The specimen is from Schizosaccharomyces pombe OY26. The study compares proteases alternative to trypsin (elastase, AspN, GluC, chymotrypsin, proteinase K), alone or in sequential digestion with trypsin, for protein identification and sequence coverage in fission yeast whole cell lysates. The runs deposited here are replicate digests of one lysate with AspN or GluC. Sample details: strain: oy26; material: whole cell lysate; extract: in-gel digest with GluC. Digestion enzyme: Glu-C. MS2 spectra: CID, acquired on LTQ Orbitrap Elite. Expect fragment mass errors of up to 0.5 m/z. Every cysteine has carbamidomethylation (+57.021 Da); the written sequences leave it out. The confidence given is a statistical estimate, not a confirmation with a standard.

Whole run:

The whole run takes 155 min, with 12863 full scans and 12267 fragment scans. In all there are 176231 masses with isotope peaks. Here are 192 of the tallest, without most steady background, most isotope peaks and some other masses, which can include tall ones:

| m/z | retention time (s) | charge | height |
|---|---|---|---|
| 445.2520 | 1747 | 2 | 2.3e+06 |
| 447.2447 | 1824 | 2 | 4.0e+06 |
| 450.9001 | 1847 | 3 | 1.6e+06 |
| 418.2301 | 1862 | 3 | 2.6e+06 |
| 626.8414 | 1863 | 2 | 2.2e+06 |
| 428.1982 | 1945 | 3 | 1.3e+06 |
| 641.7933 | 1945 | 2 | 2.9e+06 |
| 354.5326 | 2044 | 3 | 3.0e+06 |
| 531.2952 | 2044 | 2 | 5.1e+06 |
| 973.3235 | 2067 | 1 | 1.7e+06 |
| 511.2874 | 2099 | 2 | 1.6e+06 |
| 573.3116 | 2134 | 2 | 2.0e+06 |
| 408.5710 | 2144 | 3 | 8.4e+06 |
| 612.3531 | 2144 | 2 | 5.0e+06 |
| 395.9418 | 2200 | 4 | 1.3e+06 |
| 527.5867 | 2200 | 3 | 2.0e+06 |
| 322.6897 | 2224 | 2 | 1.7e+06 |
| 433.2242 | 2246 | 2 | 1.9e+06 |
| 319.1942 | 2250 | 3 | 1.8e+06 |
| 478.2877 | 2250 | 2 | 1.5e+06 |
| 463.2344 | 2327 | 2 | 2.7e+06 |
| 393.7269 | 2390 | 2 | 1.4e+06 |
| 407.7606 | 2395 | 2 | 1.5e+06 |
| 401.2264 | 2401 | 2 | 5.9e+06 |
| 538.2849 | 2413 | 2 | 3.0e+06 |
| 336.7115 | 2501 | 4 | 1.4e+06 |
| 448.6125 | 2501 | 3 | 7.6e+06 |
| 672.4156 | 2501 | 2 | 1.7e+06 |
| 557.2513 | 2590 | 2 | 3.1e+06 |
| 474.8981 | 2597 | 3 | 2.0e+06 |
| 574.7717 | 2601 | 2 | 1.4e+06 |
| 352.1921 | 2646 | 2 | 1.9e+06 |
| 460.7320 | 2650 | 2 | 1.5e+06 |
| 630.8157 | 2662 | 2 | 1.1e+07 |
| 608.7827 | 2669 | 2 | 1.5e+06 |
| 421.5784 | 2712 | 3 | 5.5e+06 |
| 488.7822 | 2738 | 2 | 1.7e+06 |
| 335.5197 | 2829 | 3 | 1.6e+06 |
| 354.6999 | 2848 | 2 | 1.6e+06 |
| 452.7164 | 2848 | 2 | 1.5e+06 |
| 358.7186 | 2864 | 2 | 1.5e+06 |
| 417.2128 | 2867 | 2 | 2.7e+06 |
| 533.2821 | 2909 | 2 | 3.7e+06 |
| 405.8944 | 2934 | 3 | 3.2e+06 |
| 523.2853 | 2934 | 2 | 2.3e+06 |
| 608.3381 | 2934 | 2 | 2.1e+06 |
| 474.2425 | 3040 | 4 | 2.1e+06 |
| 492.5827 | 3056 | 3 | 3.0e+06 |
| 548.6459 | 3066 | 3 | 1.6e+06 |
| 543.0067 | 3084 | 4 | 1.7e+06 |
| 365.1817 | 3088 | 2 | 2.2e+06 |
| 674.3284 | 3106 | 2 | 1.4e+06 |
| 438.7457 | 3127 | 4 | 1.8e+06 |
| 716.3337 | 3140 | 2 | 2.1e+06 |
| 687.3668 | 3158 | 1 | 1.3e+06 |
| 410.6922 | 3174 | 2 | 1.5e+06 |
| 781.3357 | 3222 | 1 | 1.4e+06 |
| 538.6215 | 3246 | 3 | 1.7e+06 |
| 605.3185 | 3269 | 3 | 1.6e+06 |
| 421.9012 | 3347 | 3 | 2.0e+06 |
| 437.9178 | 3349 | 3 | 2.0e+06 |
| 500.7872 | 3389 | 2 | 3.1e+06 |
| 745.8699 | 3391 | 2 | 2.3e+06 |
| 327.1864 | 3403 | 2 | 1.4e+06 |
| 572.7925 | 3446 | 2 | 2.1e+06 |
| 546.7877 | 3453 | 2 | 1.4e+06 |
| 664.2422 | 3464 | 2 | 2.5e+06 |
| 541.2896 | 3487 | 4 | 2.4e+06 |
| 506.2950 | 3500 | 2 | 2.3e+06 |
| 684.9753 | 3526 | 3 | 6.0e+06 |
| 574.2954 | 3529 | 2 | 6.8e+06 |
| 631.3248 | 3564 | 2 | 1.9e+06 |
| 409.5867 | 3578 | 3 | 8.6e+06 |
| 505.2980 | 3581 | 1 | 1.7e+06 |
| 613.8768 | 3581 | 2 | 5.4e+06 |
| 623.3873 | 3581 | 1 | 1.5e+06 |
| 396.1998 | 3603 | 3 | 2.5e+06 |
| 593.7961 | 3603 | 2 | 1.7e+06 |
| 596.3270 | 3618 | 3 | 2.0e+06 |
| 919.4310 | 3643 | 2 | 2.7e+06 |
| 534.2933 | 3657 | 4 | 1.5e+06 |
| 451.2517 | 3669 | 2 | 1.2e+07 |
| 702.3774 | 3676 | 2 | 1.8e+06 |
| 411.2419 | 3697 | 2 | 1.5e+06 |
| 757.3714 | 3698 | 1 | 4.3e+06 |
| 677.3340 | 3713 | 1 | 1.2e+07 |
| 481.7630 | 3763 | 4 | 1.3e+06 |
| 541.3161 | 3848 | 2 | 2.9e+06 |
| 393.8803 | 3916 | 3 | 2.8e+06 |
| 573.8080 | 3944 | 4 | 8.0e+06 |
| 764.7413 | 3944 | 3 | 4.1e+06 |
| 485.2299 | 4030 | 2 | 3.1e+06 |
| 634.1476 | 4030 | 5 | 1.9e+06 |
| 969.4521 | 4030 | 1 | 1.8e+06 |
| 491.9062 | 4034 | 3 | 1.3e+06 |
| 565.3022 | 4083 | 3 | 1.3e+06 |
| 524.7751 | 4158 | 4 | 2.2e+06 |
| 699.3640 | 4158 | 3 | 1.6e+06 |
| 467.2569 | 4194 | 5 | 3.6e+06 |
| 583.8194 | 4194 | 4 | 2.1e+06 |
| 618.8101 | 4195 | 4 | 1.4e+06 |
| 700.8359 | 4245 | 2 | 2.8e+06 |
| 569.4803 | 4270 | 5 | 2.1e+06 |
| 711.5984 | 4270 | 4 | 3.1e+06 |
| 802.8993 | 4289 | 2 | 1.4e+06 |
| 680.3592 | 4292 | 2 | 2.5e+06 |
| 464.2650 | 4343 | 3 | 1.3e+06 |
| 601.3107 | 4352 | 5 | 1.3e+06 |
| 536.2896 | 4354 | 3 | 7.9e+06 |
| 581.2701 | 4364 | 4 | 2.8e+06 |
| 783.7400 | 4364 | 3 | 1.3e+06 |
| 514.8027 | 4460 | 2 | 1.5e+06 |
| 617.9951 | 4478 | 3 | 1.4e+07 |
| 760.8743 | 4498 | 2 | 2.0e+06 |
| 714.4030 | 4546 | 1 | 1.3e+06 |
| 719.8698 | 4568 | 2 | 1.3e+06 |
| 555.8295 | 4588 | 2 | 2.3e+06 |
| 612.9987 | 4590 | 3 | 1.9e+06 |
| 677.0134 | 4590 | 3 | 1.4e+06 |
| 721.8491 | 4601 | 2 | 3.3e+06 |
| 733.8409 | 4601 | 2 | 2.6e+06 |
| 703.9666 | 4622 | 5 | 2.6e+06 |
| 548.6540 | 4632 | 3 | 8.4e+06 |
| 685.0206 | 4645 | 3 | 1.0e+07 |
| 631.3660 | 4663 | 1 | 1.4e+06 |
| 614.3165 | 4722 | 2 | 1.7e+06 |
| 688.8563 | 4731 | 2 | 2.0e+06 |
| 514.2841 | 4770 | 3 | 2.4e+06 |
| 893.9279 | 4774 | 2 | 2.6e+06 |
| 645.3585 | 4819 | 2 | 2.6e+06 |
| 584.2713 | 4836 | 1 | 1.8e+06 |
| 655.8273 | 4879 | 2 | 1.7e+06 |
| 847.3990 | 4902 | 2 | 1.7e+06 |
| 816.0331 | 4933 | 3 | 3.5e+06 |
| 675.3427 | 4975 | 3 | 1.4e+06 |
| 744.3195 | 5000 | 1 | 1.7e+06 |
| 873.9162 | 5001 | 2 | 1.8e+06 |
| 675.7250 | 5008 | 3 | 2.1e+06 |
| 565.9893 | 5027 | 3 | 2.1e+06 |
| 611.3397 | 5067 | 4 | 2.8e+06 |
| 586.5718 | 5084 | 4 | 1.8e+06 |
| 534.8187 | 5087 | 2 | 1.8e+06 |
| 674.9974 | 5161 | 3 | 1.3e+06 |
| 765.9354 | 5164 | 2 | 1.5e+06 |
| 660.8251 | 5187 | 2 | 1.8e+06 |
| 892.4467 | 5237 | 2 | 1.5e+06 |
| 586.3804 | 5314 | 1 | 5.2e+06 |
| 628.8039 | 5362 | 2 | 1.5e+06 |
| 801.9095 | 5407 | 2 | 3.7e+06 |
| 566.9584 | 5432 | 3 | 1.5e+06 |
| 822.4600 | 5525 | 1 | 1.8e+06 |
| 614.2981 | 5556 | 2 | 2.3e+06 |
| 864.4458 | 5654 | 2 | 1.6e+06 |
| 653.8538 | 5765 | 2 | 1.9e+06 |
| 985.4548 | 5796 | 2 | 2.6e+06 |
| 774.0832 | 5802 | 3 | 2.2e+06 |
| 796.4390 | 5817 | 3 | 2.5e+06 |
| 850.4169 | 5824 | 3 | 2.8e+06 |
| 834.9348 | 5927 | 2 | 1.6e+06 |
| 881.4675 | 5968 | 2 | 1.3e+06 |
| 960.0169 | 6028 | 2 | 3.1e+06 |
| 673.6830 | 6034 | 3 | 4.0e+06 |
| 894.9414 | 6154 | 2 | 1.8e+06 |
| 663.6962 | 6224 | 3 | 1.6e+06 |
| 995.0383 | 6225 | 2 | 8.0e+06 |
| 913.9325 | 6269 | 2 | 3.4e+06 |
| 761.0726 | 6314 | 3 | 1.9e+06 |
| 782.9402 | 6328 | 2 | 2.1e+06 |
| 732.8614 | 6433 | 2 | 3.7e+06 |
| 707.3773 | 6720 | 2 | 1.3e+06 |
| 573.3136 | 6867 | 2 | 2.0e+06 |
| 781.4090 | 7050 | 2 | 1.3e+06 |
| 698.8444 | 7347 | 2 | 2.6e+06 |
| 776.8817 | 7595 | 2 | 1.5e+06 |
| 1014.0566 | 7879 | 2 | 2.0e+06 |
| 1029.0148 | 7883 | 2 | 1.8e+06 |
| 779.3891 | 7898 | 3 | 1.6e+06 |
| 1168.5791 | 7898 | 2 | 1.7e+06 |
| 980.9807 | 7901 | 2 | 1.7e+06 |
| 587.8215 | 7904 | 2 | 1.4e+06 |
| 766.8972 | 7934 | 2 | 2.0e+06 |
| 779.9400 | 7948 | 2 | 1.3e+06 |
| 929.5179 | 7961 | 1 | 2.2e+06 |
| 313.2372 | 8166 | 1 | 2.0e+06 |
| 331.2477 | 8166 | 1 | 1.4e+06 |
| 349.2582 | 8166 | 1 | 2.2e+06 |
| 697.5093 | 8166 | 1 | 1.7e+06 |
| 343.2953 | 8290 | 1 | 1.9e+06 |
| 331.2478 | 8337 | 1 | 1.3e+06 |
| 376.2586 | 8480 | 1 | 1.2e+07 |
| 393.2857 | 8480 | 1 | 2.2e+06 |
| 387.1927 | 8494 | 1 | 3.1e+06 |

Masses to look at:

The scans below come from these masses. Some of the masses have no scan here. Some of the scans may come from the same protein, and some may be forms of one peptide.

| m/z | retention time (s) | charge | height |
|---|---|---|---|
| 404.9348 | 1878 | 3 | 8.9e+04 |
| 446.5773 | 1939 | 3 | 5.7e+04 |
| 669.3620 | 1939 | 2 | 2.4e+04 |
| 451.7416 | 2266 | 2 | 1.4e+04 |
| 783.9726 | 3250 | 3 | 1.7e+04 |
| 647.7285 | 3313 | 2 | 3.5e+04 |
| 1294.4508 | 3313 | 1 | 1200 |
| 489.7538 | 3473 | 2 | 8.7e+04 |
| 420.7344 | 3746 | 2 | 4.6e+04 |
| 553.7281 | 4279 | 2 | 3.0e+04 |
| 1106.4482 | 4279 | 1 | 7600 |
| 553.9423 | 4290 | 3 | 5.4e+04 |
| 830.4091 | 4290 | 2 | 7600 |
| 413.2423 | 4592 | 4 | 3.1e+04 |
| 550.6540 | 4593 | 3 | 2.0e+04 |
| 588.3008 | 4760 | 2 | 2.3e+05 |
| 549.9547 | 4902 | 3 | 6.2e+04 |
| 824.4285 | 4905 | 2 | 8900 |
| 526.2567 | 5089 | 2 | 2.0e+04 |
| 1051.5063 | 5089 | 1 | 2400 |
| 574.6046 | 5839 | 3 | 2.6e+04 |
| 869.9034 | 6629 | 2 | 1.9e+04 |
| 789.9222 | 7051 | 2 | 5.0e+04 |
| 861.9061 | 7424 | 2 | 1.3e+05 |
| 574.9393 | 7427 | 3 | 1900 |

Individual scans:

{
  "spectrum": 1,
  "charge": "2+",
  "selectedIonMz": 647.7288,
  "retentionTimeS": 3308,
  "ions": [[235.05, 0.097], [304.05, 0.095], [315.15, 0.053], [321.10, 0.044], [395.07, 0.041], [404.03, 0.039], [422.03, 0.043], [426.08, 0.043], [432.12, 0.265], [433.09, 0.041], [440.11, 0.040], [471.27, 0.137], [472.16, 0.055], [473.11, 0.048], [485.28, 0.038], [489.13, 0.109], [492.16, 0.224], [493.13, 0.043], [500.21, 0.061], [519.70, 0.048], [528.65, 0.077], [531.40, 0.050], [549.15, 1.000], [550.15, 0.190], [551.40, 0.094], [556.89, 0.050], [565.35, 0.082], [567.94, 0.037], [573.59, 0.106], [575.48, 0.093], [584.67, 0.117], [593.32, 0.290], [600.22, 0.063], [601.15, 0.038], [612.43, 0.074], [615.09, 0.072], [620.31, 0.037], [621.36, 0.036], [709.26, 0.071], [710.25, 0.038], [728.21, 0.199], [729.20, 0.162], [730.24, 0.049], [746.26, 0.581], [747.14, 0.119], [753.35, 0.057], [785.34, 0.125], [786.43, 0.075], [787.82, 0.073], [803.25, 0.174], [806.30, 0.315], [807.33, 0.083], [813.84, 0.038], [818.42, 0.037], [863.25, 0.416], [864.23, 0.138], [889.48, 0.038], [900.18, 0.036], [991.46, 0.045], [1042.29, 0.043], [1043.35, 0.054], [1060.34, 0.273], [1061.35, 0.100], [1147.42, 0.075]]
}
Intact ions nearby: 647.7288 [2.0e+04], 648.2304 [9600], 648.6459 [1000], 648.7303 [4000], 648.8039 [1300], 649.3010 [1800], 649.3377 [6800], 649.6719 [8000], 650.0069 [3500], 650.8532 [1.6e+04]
Proposed sequence: MGDQGPCGPCSE
How sure: very strong, 99%
Protein: Alanine--tRNA ligase (ala1, O13914)
What each peak is: y2 at 235.05, y3 at 395.07, y4 at 492.16, y5 at 549.15, y6 at 709.26, y7 at 806.30, y8 at 863.25, y9 at 991.46, b3 at 304.05, b4 at 432.12, b5 at 489.13, b7 at 746.26, b8 at 803.25, b9 at 900.18, b10 at 1060.34, b11 at 1147.42, b5-18 at 471.27, b7-18 at 728.21, b10-18 at 1042.29, b10-17 at 1043.35, a4 at 404.03, b4 13C at 433.09, y4 13C at 493.13, y5 13C at 550.15, y6 13C at 710.25, b7 13C at 747.14, y7 13C at 807.33, y8 13C at 864.23, b10 13C at 1061.35

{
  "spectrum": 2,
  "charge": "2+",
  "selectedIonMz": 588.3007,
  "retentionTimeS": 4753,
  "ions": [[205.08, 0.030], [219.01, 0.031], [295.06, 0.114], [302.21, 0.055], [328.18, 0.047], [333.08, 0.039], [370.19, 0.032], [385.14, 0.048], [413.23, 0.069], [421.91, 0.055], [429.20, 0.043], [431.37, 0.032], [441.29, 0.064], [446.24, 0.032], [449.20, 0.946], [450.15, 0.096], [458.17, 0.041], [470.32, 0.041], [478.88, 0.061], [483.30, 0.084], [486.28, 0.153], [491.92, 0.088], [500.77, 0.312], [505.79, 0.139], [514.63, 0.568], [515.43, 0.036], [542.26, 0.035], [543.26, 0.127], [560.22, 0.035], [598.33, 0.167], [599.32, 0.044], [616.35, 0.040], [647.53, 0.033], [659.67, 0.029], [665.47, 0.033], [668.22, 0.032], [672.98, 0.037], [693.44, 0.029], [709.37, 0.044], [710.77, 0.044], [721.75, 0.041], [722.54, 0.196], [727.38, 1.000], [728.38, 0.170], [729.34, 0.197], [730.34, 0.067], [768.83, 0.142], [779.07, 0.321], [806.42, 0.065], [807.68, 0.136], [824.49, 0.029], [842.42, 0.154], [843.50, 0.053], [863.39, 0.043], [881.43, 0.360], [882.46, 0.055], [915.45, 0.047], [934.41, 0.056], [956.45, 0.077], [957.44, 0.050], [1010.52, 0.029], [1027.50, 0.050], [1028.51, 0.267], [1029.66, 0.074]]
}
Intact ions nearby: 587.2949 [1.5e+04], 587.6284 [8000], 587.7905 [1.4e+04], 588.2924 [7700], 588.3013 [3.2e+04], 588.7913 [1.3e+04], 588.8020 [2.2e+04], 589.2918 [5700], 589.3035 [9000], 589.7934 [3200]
Proposed sequence: AGIKIDEPGFE
How sure: very strong, 99%
Protein: Alanine--tRNA ligase (ala1, O13914)
What each peak is: y2 at 295.06, y4 at 449.20, y8 at 934.41, b4 at 370.19, b5 at 483.30, b6 at 598.33, b7 at 727.38, b8 at 824.49, b9 at 881.43, b10 at 1028.51, b10(2+) at 514.63, y5-18 at 560.22, b7-18 at 709.37, b9-18 at 863.39, b10-18 at 1010.52, b10-18(2+) at 505.79, y4 13C at 450.15, b6 13C at 599.32, b7 13C at 728.38, b9 13C at 882.46, b10 13C at 1029.66

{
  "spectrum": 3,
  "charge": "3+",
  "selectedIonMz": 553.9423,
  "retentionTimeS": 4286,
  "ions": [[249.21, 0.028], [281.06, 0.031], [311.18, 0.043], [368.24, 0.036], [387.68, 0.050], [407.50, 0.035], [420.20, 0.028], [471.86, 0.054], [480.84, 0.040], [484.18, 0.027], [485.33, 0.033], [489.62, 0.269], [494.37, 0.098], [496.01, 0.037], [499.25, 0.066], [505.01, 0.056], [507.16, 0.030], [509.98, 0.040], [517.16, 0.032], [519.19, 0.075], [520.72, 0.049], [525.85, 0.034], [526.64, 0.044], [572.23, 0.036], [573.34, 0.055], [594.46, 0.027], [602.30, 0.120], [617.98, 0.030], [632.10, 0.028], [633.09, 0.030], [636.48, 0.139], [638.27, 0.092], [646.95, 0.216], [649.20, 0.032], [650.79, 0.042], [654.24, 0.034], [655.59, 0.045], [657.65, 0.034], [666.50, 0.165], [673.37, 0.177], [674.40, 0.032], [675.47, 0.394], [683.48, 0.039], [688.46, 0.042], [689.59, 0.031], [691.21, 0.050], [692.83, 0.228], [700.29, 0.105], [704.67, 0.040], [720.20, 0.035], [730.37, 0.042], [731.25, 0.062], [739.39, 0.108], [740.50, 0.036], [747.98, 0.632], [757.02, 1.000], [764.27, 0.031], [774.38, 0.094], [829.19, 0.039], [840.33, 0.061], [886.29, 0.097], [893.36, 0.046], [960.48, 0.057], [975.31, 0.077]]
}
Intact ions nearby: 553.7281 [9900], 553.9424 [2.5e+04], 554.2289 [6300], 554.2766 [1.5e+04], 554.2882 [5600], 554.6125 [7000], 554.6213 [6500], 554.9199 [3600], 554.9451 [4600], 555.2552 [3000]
Proposed sequence: NFRALATGEKGFGYE
How sure: very strong, 99%
Protein: Peptidyl-prolyl cis-trans isomerase B (cyp4, O94273)
What each peak is: y2 at 311.18, y3 at 368.24, y5 at 572.23, y6 at 700.29, y8 at 886.29, y9(2+) at 494.37, b5 at 602.30, b6 at 673.37, b7 at 774.38, b7(2+) at 387.68, b9 at 960.48, b9(2+) at 480.84, b11(2+) at 573.34, b12(2+) at 646.95, b13(2+) at 675.47, b14(2+) at 757.02, b13-18(2+) at 666.50, b14-18(2+) at 747.98, b12-17(2+) or b12-18(2+) at 638.27, b6 13C at 674.40

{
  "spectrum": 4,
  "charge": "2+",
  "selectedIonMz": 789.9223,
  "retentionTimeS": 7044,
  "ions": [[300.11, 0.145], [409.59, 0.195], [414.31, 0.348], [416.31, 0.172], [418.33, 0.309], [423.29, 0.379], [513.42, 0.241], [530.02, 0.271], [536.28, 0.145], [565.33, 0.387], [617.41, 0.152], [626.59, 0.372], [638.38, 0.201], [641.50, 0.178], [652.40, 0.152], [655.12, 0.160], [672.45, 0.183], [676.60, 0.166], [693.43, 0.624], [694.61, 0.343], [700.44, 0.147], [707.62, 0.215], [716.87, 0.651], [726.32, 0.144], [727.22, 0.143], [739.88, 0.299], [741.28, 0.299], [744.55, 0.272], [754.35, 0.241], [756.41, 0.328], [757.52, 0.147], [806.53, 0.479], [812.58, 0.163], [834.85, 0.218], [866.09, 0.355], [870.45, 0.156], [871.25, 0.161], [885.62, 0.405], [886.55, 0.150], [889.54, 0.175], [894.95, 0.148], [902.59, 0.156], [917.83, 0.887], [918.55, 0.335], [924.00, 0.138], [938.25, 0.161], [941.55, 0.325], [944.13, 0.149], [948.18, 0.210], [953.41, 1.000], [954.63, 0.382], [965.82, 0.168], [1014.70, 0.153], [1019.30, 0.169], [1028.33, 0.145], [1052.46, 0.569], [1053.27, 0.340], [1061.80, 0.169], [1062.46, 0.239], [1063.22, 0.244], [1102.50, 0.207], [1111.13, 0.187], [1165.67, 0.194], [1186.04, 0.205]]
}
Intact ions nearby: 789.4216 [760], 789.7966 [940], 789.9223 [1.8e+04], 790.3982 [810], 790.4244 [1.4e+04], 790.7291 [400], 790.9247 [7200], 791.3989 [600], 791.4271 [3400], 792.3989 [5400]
Proposed sequence: IWNIVFIQFNRE
How sure: very strong, 98%
Protein: Alanine--tRNA ligase (ala1, O13914)
What each peak is: y3 at 418.33, y4 at 565.33, y5 at 693.43, y6 at 806.53, y7 at 953.41, y8 at 1052.46, y9 at 1165.67, b3 at 414.31, b5 at 626.59, b8 at 1014.70, y5 13C at 694.61, y8 13C at 1053.27

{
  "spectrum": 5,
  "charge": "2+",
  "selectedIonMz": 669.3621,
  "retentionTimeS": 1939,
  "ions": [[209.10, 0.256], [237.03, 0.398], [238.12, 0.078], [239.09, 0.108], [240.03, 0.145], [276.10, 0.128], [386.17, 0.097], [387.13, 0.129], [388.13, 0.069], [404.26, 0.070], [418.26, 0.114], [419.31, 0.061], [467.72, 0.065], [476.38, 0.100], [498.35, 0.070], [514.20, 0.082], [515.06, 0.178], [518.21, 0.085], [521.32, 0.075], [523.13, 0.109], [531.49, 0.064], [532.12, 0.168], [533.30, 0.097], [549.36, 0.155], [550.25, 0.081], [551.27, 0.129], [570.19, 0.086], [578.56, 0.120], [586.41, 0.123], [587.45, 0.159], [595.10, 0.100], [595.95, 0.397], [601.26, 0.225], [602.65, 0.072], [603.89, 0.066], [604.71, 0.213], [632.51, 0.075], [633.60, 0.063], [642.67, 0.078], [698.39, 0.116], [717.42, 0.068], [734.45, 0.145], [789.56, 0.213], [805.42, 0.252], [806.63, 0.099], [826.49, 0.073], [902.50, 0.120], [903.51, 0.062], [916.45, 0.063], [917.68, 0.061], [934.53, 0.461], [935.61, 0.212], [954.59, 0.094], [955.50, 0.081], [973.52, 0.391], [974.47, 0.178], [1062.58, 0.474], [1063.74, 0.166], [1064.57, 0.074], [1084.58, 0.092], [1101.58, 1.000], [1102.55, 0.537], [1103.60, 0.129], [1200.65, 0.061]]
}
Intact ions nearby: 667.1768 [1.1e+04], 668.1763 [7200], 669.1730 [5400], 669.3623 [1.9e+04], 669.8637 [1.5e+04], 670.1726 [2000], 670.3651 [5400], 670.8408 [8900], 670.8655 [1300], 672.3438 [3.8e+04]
Proposed sequence: HVKAINAAEQKE
How sure: very strong, 99%
Protein: Alanine--tRNA ligase (ala1, O13914)
What each peak is: y2 at 276.10, y3 at 404.26, y4 at 533.30, y8 at 902.50, y9 at 973.52, y10 at 1101.58, y10(2+) at 551.27, y11 at 1200.65, b2 at 237.03, b5 at 549.36, b7 at 734.45, b8 at 805.42, b9 at 934.53, b9(2+) at 467.72, b10 at 1062.58, b11(2+) at 595.95, y10-17 at 1084.58, b4-18 at 418.26, b5-18 at 531.49, b7-17 at 717.42, b9-18 at 916.45, a2 at 209.10, a5 at 521.32, y3-18 or y7-18(2+) at 386.17, y8 13C at 903.51, b9 13C at 935.61, y9 13C at 974.47, b10 13C at 1063.74, y10 13C at 1102.55

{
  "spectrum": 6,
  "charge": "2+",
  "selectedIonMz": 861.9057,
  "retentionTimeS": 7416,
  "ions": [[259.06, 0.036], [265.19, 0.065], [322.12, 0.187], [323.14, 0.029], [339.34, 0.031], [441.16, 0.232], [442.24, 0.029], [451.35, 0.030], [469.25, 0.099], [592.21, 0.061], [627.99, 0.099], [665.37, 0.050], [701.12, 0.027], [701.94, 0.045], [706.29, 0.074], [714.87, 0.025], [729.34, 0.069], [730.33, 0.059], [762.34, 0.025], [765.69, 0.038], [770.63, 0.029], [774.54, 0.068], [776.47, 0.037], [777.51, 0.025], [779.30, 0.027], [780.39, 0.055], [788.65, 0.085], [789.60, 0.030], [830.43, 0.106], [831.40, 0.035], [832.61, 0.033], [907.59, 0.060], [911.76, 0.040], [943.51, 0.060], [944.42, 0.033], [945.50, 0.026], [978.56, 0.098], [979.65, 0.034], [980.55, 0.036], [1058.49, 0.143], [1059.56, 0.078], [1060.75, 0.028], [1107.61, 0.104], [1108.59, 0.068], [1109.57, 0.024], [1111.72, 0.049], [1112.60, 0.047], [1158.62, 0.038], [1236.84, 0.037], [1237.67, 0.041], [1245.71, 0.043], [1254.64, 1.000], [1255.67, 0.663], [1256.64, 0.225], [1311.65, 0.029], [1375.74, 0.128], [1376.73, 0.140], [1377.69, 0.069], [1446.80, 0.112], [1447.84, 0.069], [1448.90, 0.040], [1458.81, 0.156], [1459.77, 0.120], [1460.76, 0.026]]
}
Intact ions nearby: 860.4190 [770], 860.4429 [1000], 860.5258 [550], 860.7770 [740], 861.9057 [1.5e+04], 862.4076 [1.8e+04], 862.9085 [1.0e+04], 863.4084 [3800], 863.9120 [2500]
Proposed sequence: TYGFPVDLTHLMAEE
How sure: very strong, 99%
Protein: Alanine--tRNA ligase (ala1, O13914)
What each peak is: y5 at 592.21, y6 at 729.34, y7 at 830.43, y8 at 943.51, y9 at 1058.49, y11 at 1254.64, y11(2+) at 627.99, y13 at 1458.81, b2 at 265.19, b3 at 322.12, b4 at 469.25, b6 at 665.37, b7 at 780.39, b12 at 1375.74, b13 at 1446.80, b14(2+) at 788.65, y2-18 at 259.06, b4-18 at 451.35, b7-18 at 762.34, a4 at 441.16, y7 13C at 831.40, y8 13C at 944.42, y9 13C at 1059.56, y11 13C at 1255.67, b13 13C at 1447.84, y13 13C at 1459.77

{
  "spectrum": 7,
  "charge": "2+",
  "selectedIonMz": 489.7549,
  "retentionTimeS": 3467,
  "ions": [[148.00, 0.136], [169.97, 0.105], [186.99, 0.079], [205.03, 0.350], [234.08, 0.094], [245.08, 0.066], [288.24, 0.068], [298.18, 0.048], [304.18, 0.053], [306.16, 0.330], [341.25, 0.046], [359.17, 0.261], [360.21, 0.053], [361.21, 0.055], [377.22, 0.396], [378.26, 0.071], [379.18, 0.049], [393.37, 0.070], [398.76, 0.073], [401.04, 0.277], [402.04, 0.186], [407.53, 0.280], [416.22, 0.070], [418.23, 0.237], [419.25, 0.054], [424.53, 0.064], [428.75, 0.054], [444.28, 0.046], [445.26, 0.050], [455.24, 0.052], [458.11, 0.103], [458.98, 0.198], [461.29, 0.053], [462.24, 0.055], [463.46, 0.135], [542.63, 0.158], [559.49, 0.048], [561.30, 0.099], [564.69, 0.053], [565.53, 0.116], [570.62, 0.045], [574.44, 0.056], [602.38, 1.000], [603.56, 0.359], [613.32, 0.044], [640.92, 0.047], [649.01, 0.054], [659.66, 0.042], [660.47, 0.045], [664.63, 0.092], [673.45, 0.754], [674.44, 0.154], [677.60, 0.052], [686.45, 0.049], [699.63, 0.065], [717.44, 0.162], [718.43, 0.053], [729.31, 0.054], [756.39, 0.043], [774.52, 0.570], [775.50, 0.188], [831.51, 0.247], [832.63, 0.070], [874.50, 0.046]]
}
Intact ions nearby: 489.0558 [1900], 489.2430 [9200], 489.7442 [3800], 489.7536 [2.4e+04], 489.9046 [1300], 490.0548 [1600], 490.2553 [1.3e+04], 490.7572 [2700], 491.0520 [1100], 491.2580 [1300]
Against scan 3, this peptide measures about 681.31 Da lighter. Recurring here: that scan's b5, b6 and b7. Moved by the same mass: scan 3's y8 to 205.03 (y2 here).
Proposed sequence: NFRALATGE
How sure: very strong, 99%
Protein: Peptidyl-prolyl cis-trans isomerase B (cyp4, O94273)
What each peak is: y1 at 148.00, y2 at 205.03, y3 at 306.16, y4 at 377.22, y6 at 561.30, y7 at 717.44, b3 at 418.23, b5 at 602.38, b6 at 673.45, b7 at 774.52, b8 at 831.51, y3-18 at 288.24, b7-18 at 756.39, a2 at 234.08, a4 at 461.29, y4-18 or y7(2+) at 359.17, y4 13C at 378.26, b3 13C at 419.25, b5 13C at 603.56, b6 13C at 674.44, y7 13C at 718.43, b7 13C at 775.50, b8 13C at 832.63

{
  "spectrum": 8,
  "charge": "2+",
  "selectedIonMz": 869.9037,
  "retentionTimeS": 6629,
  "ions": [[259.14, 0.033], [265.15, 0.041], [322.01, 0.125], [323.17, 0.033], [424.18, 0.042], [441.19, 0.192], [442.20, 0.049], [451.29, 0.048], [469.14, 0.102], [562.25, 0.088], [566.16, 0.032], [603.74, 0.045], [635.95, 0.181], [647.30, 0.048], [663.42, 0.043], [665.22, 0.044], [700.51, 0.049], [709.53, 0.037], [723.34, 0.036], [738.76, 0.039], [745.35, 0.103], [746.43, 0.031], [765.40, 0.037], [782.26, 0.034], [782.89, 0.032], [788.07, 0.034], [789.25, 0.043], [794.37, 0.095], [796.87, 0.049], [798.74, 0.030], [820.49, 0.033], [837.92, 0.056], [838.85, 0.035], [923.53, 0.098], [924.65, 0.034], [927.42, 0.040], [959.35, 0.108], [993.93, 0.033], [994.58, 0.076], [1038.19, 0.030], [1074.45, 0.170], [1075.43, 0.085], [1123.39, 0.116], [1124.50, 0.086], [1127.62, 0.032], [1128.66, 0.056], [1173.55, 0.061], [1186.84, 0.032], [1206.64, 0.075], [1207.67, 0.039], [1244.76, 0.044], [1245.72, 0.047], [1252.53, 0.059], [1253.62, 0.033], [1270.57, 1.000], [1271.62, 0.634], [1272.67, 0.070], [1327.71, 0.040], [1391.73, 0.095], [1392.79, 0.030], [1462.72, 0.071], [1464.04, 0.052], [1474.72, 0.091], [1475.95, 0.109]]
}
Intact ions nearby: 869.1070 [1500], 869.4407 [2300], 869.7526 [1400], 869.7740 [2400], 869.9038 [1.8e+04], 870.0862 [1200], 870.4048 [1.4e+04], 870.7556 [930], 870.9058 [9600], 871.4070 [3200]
Against scan 6, this peptide measures about 16.00 Da heavier. The peaks in common include that scan's b2, b3, b4 and b6. Shifted by that mass: that scan's b12 to 1391.73, b13 to 1462.72, y6 to 745.35, y8 to 959.35, y9 to 1074.45.
Proposed sequence: TYGFPVDLTHLM[Oxidation]AEE
How sure: very strong, 99%
Protein: Alanine--tRNA ligase (ala1, O13914)
What each peak is: y6 at 745.35, y8 at 959.35, y9 at 1074.45, y10 at 1173.55, y11 at 1270.57, y11(2+) at 635.95, y12(2+) at 709.53, y13 at 1474.72, b2 at 265.15, b3 at 322.01, b4 at 469.14, b6 at 665.22, b9 at 994.58, b11 at 1244.76, b12 at 1391.73, b13 at 1462.72, y2-18 at 259.14, y11-18 at 1252.53, b4-18 at 451.29, b6-18 at 647.30, a4 at 441.19, y6 13C at 746.43, y9 13C at 1075.43, y11-18 13C at 1253.62, y11 13C at 1271.62, b12 13C at 1392.79

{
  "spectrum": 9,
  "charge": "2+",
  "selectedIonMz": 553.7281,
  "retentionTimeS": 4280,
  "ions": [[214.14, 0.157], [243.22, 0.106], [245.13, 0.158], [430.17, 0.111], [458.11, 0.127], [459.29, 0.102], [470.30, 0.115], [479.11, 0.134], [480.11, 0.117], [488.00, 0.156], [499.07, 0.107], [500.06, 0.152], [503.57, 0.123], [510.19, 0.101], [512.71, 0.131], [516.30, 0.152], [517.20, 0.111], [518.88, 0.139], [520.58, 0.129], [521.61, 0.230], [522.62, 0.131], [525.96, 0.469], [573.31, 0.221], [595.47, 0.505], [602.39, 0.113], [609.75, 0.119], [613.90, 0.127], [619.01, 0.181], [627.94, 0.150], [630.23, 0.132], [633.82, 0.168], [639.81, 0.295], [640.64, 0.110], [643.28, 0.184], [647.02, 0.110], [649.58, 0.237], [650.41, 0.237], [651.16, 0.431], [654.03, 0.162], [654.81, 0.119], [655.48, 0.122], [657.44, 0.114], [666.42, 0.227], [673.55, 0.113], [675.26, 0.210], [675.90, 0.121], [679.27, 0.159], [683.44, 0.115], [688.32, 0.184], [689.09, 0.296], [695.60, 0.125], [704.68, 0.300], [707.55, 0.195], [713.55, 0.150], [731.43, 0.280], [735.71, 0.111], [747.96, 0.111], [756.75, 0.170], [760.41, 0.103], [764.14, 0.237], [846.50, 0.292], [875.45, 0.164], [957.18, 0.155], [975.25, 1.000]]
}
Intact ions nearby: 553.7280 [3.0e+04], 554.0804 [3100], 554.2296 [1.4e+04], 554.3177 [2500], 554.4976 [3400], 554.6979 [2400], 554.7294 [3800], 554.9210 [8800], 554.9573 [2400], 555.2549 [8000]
Proposed sequence: NVEDDGTDEL
How sure: very strong, 99%
Protein: Peptidyl-prolyl cis-trans isomerase B (cyp4, O94273)
What each peak is: b2 at 214.14, b4 at 458.11, b5 at 573.31, b6 at 630.23, b7 at 731.43, b8 at 846.50, b9 at 975.25, y2-18 at 243.22

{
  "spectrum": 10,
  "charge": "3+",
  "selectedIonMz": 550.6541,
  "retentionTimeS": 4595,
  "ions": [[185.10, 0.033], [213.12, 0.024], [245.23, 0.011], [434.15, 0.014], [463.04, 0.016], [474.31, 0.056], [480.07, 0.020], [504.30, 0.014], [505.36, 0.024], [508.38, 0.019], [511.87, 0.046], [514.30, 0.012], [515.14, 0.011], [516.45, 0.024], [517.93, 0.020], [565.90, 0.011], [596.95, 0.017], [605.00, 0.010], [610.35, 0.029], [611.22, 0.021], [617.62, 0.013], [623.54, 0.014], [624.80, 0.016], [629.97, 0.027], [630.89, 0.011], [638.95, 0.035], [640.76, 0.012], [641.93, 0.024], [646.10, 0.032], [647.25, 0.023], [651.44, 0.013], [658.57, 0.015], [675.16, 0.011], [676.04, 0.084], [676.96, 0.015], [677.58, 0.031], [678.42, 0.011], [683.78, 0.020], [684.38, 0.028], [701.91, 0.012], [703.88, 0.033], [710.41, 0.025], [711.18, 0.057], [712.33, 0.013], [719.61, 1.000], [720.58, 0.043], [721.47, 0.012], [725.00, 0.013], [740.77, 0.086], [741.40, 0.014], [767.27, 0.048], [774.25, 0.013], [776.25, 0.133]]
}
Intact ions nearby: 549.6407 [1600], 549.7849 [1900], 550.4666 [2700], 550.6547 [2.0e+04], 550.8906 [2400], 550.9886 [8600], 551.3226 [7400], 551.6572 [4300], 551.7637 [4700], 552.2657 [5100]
Proposed sequence: VLSGYDIVKKISKAE
How sure: very strong, 99%
Protein: Peptidyl-prolyl cis-trans isomerase B (cyp4, O94273)
What each peak is: y12(2+) at 676.04, y13(2+) at 719.61, y14(2+) at 776.25, b2 at 213.12, a2 at 185.10

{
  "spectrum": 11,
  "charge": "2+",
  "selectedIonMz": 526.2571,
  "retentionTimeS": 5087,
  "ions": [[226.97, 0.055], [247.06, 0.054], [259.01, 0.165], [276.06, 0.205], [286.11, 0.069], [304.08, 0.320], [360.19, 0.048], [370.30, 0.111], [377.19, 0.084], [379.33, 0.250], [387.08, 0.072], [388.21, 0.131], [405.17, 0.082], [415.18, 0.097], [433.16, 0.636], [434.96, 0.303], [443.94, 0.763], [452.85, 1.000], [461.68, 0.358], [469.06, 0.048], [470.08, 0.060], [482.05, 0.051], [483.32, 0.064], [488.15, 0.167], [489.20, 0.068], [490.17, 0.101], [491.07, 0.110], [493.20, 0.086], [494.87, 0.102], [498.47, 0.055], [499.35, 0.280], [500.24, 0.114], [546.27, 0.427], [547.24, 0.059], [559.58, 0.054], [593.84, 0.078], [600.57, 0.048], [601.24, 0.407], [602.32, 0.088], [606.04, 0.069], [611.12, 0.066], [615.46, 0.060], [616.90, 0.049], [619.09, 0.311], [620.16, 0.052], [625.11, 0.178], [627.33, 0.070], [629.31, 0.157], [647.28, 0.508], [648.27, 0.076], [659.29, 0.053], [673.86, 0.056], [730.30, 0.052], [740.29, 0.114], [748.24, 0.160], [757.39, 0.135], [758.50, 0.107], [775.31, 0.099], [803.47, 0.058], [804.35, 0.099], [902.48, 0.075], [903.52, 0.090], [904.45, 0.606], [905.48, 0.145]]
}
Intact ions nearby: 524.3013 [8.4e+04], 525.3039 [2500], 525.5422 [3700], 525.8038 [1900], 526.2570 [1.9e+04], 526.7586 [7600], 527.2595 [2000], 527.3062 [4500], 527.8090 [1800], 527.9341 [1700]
Proposed sequence: [Acetyl]-SFQTLERE
How sure: very strong, 99%
Protein: Probable DNA-directed RNA polymerase I subunit RPA2 (rpa2, Q9P7X8)
What each peak is: y2 at 304.08, y3 at 433.16, y4 at 546.27, y5 at 647.28, y6 at 775.31, y7(2+) at 461.68, b3 at 405.17, b6 at 748.24, b7 at 904.45, y2-18 at 286.11, y3-18 at 415.18, y5-18 at 629.31, y6-18(2+) at 379.33, b2-18 at 259.01, b3-18 at 387.08, b4-18 at 488.15, b5-18 at 601.24, b6-18 at 730.30, a3 at 377.19, y6(2+) or b3-17 at 388.21, b7(2+) or y7-18(2+) at 452.85, y4 13C at 547.24, b5-18 13C at 602.32, y5 13C at 648.27, b7 13C at 905.48

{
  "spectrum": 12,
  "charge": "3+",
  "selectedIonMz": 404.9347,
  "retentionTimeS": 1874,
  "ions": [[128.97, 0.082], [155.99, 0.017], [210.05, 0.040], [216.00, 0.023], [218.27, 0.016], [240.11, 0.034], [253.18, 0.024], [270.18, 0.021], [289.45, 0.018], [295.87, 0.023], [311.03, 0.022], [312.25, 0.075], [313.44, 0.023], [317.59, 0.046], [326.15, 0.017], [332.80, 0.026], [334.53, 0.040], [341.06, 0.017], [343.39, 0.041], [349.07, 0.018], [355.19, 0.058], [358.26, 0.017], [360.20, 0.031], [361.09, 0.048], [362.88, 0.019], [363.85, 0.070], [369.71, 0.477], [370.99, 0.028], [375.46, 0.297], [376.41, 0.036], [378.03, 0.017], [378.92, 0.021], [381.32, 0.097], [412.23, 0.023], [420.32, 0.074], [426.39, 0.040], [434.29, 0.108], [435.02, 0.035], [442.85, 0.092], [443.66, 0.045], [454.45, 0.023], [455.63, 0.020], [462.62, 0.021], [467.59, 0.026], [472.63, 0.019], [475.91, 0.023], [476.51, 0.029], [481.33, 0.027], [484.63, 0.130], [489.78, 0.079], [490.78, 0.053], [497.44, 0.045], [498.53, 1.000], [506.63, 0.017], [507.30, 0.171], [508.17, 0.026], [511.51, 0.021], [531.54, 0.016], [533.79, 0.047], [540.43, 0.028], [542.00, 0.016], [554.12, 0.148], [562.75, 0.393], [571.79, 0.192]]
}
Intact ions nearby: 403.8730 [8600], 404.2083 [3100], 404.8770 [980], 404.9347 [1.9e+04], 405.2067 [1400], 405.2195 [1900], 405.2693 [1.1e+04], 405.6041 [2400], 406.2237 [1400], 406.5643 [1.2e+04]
Proposed sequence: no confident match

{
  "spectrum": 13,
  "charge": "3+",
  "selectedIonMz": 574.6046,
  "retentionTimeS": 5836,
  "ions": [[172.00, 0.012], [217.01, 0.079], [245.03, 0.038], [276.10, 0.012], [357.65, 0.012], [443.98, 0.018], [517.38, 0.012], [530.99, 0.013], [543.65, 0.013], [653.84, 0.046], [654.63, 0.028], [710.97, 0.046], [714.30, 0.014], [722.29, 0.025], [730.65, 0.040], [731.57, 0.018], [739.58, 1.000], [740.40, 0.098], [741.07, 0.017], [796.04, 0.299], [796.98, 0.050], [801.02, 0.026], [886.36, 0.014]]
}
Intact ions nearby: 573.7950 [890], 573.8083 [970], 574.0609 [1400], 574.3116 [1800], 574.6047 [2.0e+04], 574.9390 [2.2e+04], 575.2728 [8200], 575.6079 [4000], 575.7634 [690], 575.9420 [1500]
Proposed sequence: MLGNWSFGDYFKKE
How sure: very strong, 99%
Protein: Alanine--tRNA ligase (ala1, O13914)
What each peak is: y7 at 886.36, y10(2+) at 653.84, y11(2+) at 710.97, y12(2+) at 739.58, y13(2+) at 796.04, b2 at 245.03, a2 at 217.01

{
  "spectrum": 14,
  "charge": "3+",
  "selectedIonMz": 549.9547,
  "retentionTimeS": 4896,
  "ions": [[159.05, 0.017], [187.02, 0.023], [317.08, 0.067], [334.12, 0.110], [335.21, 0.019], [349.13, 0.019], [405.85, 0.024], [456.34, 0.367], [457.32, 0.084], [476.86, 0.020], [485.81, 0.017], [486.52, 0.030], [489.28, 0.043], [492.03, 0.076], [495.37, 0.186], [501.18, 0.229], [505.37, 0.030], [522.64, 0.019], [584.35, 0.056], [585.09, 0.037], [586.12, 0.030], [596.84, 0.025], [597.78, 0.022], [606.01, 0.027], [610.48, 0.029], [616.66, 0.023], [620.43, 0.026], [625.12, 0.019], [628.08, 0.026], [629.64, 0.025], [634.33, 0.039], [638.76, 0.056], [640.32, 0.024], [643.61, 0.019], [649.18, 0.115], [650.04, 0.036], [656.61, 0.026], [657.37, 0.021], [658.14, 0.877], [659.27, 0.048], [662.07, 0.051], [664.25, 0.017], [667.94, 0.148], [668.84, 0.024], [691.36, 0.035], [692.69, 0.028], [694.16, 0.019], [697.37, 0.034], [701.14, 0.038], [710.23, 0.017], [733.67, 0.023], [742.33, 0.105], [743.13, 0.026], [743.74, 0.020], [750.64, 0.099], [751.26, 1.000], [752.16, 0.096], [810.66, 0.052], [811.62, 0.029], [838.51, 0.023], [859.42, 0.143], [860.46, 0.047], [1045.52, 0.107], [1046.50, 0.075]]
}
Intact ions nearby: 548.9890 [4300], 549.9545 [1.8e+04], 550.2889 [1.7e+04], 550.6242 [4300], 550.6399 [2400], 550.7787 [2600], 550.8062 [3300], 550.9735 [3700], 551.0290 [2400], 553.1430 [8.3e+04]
Proposed sequence: SRVIPGSLKDNFWE
How sure: very strong, 99%
Protein: Alanine--tRNA ligase (ala1, O13914)
What each peak is: y2 at 334.12, y6 at 838.51, y10(2+) at 596.84, b4 at 456.34, b6 at 610.48, b7 at 697.37, b8 at 810.66, b8(2+) at 405.85, b11(2+) at 584.35, b12(2+) at 658.14, b13(2+) at 751.26, b13(3+) at 501.18, b12-18(2+) at 649.18, b13-18(3+) or b13-17(3+) at 495.37, b13-18(2+) or b13-17(2+) at 742.33, b4 13C at 457.32, b8 13C at 811.62

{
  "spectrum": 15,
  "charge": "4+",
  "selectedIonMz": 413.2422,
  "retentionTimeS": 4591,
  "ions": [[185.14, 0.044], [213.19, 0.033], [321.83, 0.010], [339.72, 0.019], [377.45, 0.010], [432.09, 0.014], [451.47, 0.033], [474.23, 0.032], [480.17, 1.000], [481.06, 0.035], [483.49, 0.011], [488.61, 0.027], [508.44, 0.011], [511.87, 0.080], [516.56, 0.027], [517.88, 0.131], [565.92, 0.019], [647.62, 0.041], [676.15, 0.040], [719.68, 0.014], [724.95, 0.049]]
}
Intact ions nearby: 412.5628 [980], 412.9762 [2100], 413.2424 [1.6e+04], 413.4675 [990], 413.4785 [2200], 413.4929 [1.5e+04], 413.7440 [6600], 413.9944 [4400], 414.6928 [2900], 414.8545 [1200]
Proposed sequence: VLSGYDIVKKISKAE
How sure: very strong, 99%
Protein: Peptidyl-prolyl cis-trans isomerase B (cyp4, O94273)
What each peak is: y11(2+) at 647.62, y12(2+) at 676.15, y13(3+) at 480.17, y14(3+) at 517.88, b2 at 213.19, b9(2+) at 488.61, y14-18(3+) at 511.87, a2 at 185.14

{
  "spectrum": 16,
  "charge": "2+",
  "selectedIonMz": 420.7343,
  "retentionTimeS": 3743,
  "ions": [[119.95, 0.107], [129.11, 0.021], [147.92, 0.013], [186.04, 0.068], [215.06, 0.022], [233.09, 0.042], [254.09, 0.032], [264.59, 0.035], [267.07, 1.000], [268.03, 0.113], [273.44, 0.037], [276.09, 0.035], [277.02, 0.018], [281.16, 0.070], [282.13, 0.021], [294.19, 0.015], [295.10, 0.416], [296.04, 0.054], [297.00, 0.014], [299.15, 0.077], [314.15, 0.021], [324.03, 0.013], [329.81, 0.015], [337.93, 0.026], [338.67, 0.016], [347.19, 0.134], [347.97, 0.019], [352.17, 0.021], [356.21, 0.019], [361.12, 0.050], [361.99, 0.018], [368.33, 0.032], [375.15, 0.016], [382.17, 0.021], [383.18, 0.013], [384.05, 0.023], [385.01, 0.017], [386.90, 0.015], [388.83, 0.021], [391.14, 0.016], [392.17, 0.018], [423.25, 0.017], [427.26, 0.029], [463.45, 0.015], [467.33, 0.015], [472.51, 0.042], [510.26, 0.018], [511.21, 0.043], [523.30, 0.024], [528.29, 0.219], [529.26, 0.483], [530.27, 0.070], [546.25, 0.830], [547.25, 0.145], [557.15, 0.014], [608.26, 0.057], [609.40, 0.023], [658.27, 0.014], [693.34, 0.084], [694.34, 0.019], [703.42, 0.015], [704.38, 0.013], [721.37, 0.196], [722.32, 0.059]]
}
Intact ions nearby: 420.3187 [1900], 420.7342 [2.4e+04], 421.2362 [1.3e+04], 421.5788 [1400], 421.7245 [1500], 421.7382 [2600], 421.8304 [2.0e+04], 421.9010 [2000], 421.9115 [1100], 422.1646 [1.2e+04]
Proposed sequence: FFQGKLT
How sure: very strong, 99%
Protein: Alanine--tRNA ligase (ala1, O13914)
What each peak is: y2 at 233.09, y3 at 361.12, y5 at 546.25, y6 at 693.34, y6(2+) at 347.19, b2 at 295.10, b5 at 608.26, b6 at 721.37, y2-18 at 215.06, y5-18 at 528.29, y5-17 at 529.26, a2 at 267.07, y5-17 13C at 530.27, y5 13C at 547.25, b5 13C at 609.40, y6 13C at 694.34, b6 13C at 722.32

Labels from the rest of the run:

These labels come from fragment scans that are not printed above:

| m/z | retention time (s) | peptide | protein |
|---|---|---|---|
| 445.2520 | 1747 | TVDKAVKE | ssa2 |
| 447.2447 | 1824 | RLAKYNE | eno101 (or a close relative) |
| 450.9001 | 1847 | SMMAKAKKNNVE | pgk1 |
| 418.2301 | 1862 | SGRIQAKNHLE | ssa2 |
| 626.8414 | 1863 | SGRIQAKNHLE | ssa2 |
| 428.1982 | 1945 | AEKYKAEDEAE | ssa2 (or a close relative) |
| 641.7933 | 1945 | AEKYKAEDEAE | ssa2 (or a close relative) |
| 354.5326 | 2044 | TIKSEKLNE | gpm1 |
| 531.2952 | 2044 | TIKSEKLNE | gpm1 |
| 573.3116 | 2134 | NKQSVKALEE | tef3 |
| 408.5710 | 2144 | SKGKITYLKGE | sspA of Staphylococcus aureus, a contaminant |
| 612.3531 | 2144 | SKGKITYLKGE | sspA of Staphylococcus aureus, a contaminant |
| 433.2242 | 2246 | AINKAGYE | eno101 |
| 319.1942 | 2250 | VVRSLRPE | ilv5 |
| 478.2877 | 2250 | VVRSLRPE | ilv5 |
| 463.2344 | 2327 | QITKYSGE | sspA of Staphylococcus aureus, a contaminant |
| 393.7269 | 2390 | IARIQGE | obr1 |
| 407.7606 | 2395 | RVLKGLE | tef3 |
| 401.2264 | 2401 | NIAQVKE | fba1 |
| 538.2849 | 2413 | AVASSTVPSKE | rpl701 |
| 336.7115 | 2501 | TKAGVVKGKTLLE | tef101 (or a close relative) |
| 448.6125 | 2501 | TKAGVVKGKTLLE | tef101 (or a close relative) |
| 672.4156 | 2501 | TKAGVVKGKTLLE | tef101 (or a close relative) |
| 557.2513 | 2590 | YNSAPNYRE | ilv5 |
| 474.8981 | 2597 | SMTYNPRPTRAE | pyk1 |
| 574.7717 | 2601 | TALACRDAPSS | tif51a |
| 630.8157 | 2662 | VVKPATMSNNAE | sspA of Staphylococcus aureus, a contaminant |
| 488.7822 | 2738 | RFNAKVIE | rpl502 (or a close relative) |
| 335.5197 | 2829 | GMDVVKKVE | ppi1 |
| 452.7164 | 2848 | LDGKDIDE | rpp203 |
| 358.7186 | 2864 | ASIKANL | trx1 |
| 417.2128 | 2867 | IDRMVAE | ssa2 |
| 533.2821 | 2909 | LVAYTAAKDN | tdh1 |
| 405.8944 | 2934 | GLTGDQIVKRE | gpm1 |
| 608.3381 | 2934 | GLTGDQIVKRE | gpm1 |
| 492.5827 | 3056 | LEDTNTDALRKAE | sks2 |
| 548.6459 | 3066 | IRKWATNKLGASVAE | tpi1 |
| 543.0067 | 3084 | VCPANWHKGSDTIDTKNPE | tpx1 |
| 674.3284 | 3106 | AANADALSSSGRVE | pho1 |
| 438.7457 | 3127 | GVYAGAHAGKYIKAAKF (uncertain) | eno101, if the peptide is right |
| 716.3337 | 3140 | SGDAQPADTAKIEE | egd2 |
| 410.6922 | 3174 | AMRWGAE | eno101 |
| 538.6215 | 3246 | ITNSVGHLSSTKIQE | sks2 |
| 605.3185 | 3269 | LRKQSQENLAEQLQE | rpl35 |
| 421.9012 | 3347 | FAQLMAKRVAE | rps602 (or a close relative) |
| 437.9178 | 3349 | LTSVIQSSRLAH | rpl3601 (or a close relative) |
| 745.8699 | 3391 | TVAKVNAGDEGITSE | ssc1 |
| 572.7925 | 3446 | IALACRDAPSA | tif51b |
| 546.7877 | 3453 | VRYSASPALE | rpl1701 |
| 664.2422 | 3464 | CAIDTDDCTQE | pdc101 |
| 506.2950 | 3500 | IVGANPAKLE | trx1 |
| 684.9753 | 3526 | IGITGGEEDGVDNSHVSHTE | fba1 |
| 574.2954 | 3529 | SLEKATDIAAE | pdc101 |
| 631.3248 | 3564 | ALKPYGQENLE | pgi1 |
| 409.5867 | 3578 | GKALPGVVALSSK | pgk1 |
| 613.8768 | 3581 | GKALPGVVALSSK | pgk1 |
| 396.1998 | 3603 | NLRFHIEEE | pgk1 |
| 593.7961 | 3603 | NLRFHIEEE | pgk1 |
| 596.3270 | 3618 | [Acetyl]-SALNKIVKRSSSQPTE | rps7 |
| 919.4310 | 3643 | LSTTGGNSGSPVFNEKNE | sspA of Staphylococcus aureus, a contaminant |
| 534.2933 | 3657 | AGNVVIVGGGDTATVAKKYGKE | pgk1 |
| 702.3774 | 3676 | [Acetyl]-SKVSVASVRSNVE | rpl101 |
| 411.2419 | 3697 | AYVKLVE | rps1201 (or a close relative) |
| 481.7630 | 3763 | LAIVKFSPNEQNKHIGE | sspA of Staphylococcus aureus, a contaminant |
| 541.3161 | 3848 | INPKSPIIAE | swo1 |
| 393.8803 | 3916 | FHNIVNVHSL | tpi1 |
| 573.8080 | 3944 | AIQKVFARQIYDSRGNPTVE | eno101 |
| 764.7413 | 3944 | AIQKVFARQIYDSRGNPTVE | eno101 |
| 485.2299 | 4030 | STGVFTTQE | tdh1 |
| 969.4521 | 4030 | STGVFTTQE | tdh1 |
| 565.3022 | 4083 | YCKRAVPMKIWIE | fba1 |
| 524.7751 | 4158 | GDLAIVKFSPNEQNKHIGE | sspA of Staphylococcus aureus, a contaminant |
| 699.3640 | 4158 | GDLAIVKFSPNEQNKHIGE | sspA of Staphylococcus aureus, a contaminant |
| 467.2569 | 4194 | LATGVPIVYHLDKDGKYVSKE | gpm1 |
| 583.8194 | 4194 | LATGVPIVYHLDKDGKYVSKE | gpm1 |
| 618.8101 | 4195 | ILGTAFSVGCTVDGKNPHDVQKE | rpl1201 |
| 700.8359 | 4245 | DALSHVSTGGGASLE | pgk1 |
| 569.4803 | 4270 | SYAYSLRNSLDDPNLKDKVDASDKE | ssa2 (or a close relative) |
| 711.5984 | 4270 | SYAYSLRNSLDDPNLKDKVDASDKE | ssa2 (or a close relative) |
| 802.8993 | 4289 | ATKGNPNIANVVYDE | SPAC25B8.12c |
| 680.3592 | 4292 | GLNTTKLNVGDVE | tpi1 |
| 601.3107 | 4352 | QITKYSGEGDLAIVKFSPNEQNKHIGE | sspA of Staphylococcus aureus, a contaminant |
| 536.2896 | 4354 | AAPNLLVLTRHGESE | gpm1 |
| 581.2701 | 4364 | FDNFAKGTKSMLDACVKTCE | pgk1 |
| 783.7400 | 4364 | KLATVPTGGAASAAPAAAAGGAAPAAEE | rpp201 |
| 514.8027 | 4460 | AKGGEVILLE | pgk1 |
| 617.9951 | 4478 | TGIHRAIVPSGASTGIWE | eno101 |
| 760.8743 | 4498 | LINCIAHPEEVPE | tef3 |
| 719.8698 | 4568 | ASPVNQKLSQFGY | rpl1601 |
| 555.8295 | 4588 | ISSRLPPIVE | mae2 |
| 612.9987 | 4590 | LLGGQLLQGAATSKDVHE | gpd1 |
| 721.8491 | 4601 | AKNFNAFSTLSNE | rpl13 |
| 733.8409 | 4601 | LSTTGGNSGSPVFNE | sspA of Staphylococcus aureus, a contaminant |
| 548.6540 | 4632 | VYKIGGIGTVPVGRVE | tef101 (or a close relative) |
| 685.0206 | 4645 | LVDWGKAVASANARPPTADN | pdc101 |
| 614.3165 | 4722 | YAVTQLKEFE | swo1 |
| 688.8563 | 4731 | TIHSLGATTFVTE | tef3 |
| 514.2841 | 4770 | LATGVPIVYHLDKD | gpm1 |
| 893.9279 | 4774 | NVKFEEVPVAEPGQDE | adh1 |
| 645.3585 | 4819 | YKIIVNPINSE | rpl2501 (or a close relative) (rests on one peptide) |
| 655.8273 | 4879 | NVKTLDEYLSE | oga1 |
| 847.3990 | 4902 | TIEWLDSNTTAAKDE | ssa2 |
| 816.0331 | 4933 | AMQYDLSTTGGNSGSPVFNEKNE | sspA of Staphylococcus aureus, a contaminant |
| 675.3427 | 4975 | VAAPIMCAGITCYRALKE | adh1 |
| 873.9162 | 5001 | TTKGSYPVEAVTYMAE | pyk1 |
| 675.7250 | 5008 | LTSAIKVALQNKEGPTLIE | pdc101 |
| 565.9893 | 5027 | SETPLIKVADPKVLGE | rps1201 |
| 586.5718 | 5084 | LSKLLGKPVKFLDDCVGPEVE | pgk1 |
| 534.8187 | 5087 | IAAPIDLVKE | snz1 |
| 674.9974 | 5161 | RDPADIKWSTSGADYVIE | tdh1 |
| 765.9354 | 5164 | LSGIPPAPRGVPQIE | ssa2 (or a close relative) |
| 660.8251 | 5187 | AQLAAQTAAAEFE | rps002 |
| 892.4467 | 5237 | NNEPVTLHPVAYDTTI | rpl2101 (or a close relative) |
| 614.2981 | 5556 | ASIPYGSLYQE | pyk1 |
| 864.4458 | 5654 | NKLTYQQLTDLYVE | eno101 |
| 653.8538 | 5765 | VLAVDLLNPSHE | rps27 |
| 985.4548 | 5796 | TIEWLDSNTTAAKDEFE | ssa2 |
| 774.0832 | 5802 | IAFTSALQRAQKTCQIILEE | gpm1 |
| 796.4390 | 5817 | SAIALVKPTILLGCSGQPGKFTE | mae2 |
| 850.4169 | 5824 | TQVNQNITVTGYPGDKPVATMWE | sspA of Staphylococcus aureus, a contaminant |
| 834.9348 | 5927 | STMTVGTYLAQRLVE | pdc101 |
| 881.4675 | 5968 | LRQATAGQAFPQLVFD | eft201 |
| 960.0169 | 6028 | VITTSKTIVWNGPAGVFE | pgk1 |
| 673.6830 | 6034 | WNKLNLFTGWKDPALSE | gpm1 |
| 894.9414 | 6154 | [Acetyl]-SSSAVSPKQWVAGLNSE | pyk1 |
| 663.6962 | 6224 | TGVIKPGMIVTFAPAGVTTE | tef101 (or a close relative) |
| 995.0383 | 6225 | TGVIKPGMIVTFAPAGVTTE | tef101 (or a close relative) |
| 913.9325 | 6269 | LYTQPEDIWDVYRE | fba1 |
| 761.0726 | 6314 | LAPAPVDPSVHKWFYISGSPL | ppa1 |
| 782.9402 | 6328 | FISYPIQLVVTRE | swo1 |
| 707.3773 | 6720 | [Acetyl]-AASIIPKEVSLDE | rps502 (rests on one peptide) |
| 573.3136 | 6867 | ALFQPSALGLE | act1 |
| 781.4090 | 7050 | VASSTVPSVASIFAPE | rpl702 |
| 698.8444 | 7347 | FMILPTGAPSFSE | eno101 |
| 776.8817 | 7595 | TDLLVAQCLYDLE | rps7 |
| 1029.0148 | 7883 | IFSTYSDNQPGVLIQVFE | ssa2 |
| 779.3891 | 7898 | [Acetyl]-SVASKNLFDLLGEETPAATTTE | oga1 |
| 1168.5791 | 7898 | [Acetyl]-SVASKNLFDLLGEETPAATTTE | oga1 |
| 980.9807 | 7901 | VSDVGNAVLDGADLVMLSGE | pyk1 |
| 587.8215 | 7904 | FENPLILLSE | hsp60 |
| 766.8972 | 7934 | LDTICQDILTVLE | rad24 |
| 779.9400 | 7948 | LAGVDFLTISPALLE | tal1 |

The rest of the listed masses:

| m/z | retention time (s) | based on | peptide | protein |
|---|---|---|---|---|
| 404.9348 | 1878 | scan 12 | unknown | - |
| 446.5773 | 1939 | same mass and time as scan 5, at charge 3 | HVKAINAAEQKE | ala1 |
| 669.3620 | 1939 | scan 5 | HVKAINAAEQKE | ala1 |
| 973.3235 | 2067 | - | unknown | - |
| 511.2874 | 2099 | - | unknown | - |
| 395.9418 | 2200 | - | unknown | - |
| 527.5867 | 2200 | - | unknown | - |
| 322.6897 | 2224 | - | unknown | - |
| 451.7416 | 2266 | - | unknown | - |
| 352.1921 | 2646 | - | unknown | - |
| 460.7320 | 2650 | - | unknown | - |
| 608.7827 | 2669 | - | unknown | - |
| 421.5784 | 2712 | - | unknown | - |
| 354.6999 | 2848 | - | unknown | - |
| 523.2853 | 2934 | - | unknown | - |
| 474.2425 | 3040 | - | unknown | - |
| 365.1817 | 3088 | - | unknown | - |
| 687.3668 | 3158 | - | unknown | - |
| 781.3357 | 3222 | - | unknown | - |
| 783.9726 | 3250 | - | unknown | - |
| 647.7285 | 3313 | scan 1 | MGDQGPCGPCSE | ala1 |
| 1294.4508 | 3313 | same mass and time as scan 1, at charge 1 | MGDQGPCGPCSE | ala1 |
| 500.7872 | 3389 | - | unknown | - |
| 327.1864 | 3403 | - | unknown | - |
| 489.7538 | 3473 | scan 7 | NFRALATGE | cyp4 |
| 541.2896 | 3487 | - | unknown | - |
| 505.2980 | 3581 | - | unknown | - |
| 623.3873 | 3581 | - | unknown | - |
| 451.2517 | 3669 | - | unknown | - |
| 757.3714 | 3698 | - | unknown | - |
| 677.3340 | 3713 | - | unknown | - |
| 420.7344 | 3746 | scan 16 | FFQGKLT | ala1 |
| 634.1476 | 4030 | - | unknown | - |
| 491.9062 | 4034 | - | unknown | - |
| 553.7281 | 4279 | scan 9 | NVEDDGTDEL | cyp4 |
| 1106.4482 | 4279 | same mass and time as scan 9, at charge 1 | NVEDDGTDEL | cyp4 |
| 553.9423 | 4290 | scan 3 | NFRALATGEKGFGYE | cyp4 |
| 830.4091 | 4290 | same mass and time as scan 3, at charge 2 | NFRALATGEKGFGYE | cyp4 |
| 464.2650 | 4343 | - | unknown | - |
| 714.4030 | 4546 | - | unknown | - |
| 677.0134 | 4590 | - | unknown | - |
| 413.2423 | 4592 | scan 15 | VLSGYDIVKKISKAE | cyp4 |
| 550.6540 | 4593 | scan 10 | VLSGYDIVKKISKAE | cyp4 |
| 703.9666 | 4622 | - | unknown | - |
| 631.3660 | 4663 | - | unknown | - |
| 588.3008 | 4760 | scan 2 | AGIKIDEPGFE | ala1 |
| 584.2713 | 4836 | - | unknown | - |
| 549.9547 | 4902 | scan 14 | SRVIPGSLKDNFWE | ala1 |
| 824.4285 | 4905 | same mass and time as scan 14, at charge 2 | SRVIPGSLKDNFWE | ala1 |
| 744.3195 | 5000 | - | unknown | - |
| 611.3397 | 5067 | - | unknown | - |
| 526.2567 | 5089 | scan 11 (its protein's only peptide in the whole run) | [Acetyl]-SFQTLERE | rpa2 (rests on one peptide) |
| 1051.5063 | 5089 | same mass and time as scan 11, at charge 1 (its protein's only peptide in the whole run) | [Acetyl]-SFQTLERE | rpa2 (rests on one peptide) |
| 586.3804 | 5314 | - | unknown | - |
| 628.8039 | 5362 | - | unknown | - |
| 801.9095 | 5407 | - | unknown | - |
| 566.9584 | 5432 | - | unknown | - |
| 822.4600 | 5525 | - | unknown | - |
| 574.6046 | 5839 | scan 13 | MLGNWSFGDYFKKE | ala1 |
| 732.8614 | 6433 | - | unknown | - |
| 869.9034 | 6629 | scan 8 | TYGFPVDLTHLM[Oxidation]AEE | ala1 |
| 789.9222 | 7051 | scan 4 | IWNIVFIQFNRE | ala1 |
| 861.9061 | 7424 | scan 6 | TYGFPVDLTHLMAEE | ala1 |
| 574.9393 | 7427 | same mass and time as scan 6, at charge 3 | TYGFPVDLTHLMAEE | ala1 |
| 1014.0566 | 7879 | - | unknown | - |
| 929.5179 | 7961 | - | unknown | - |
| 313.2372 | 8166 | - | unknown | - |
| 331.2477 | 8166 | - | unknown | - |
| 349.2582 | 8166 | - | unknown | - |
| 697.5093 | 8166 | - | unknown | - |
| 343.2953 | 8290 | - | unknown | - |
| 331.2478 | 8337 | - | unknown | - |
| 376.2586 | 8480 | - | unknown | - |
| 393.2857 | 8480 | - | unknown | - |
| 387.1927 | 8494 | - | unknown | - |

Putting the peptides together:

- Scans 1, 2, 4, 5, 6, 8, 13, 14 and 16: 8 peptides of Alanine--tRNA ligase (ala1, O13914). These scans cover residues 105-118, 169-194, 219-230, 425-450, 826-837 and 952-958 of its 959 residues.
- Scans 3, 7, 9, 10 and 15: 4 peptides of Peptidyl-prolyl cis-trans isomerase B (cyp4, O94273). These scans cover residues 58-72, 155-169 and 192-201 of its 201 residues.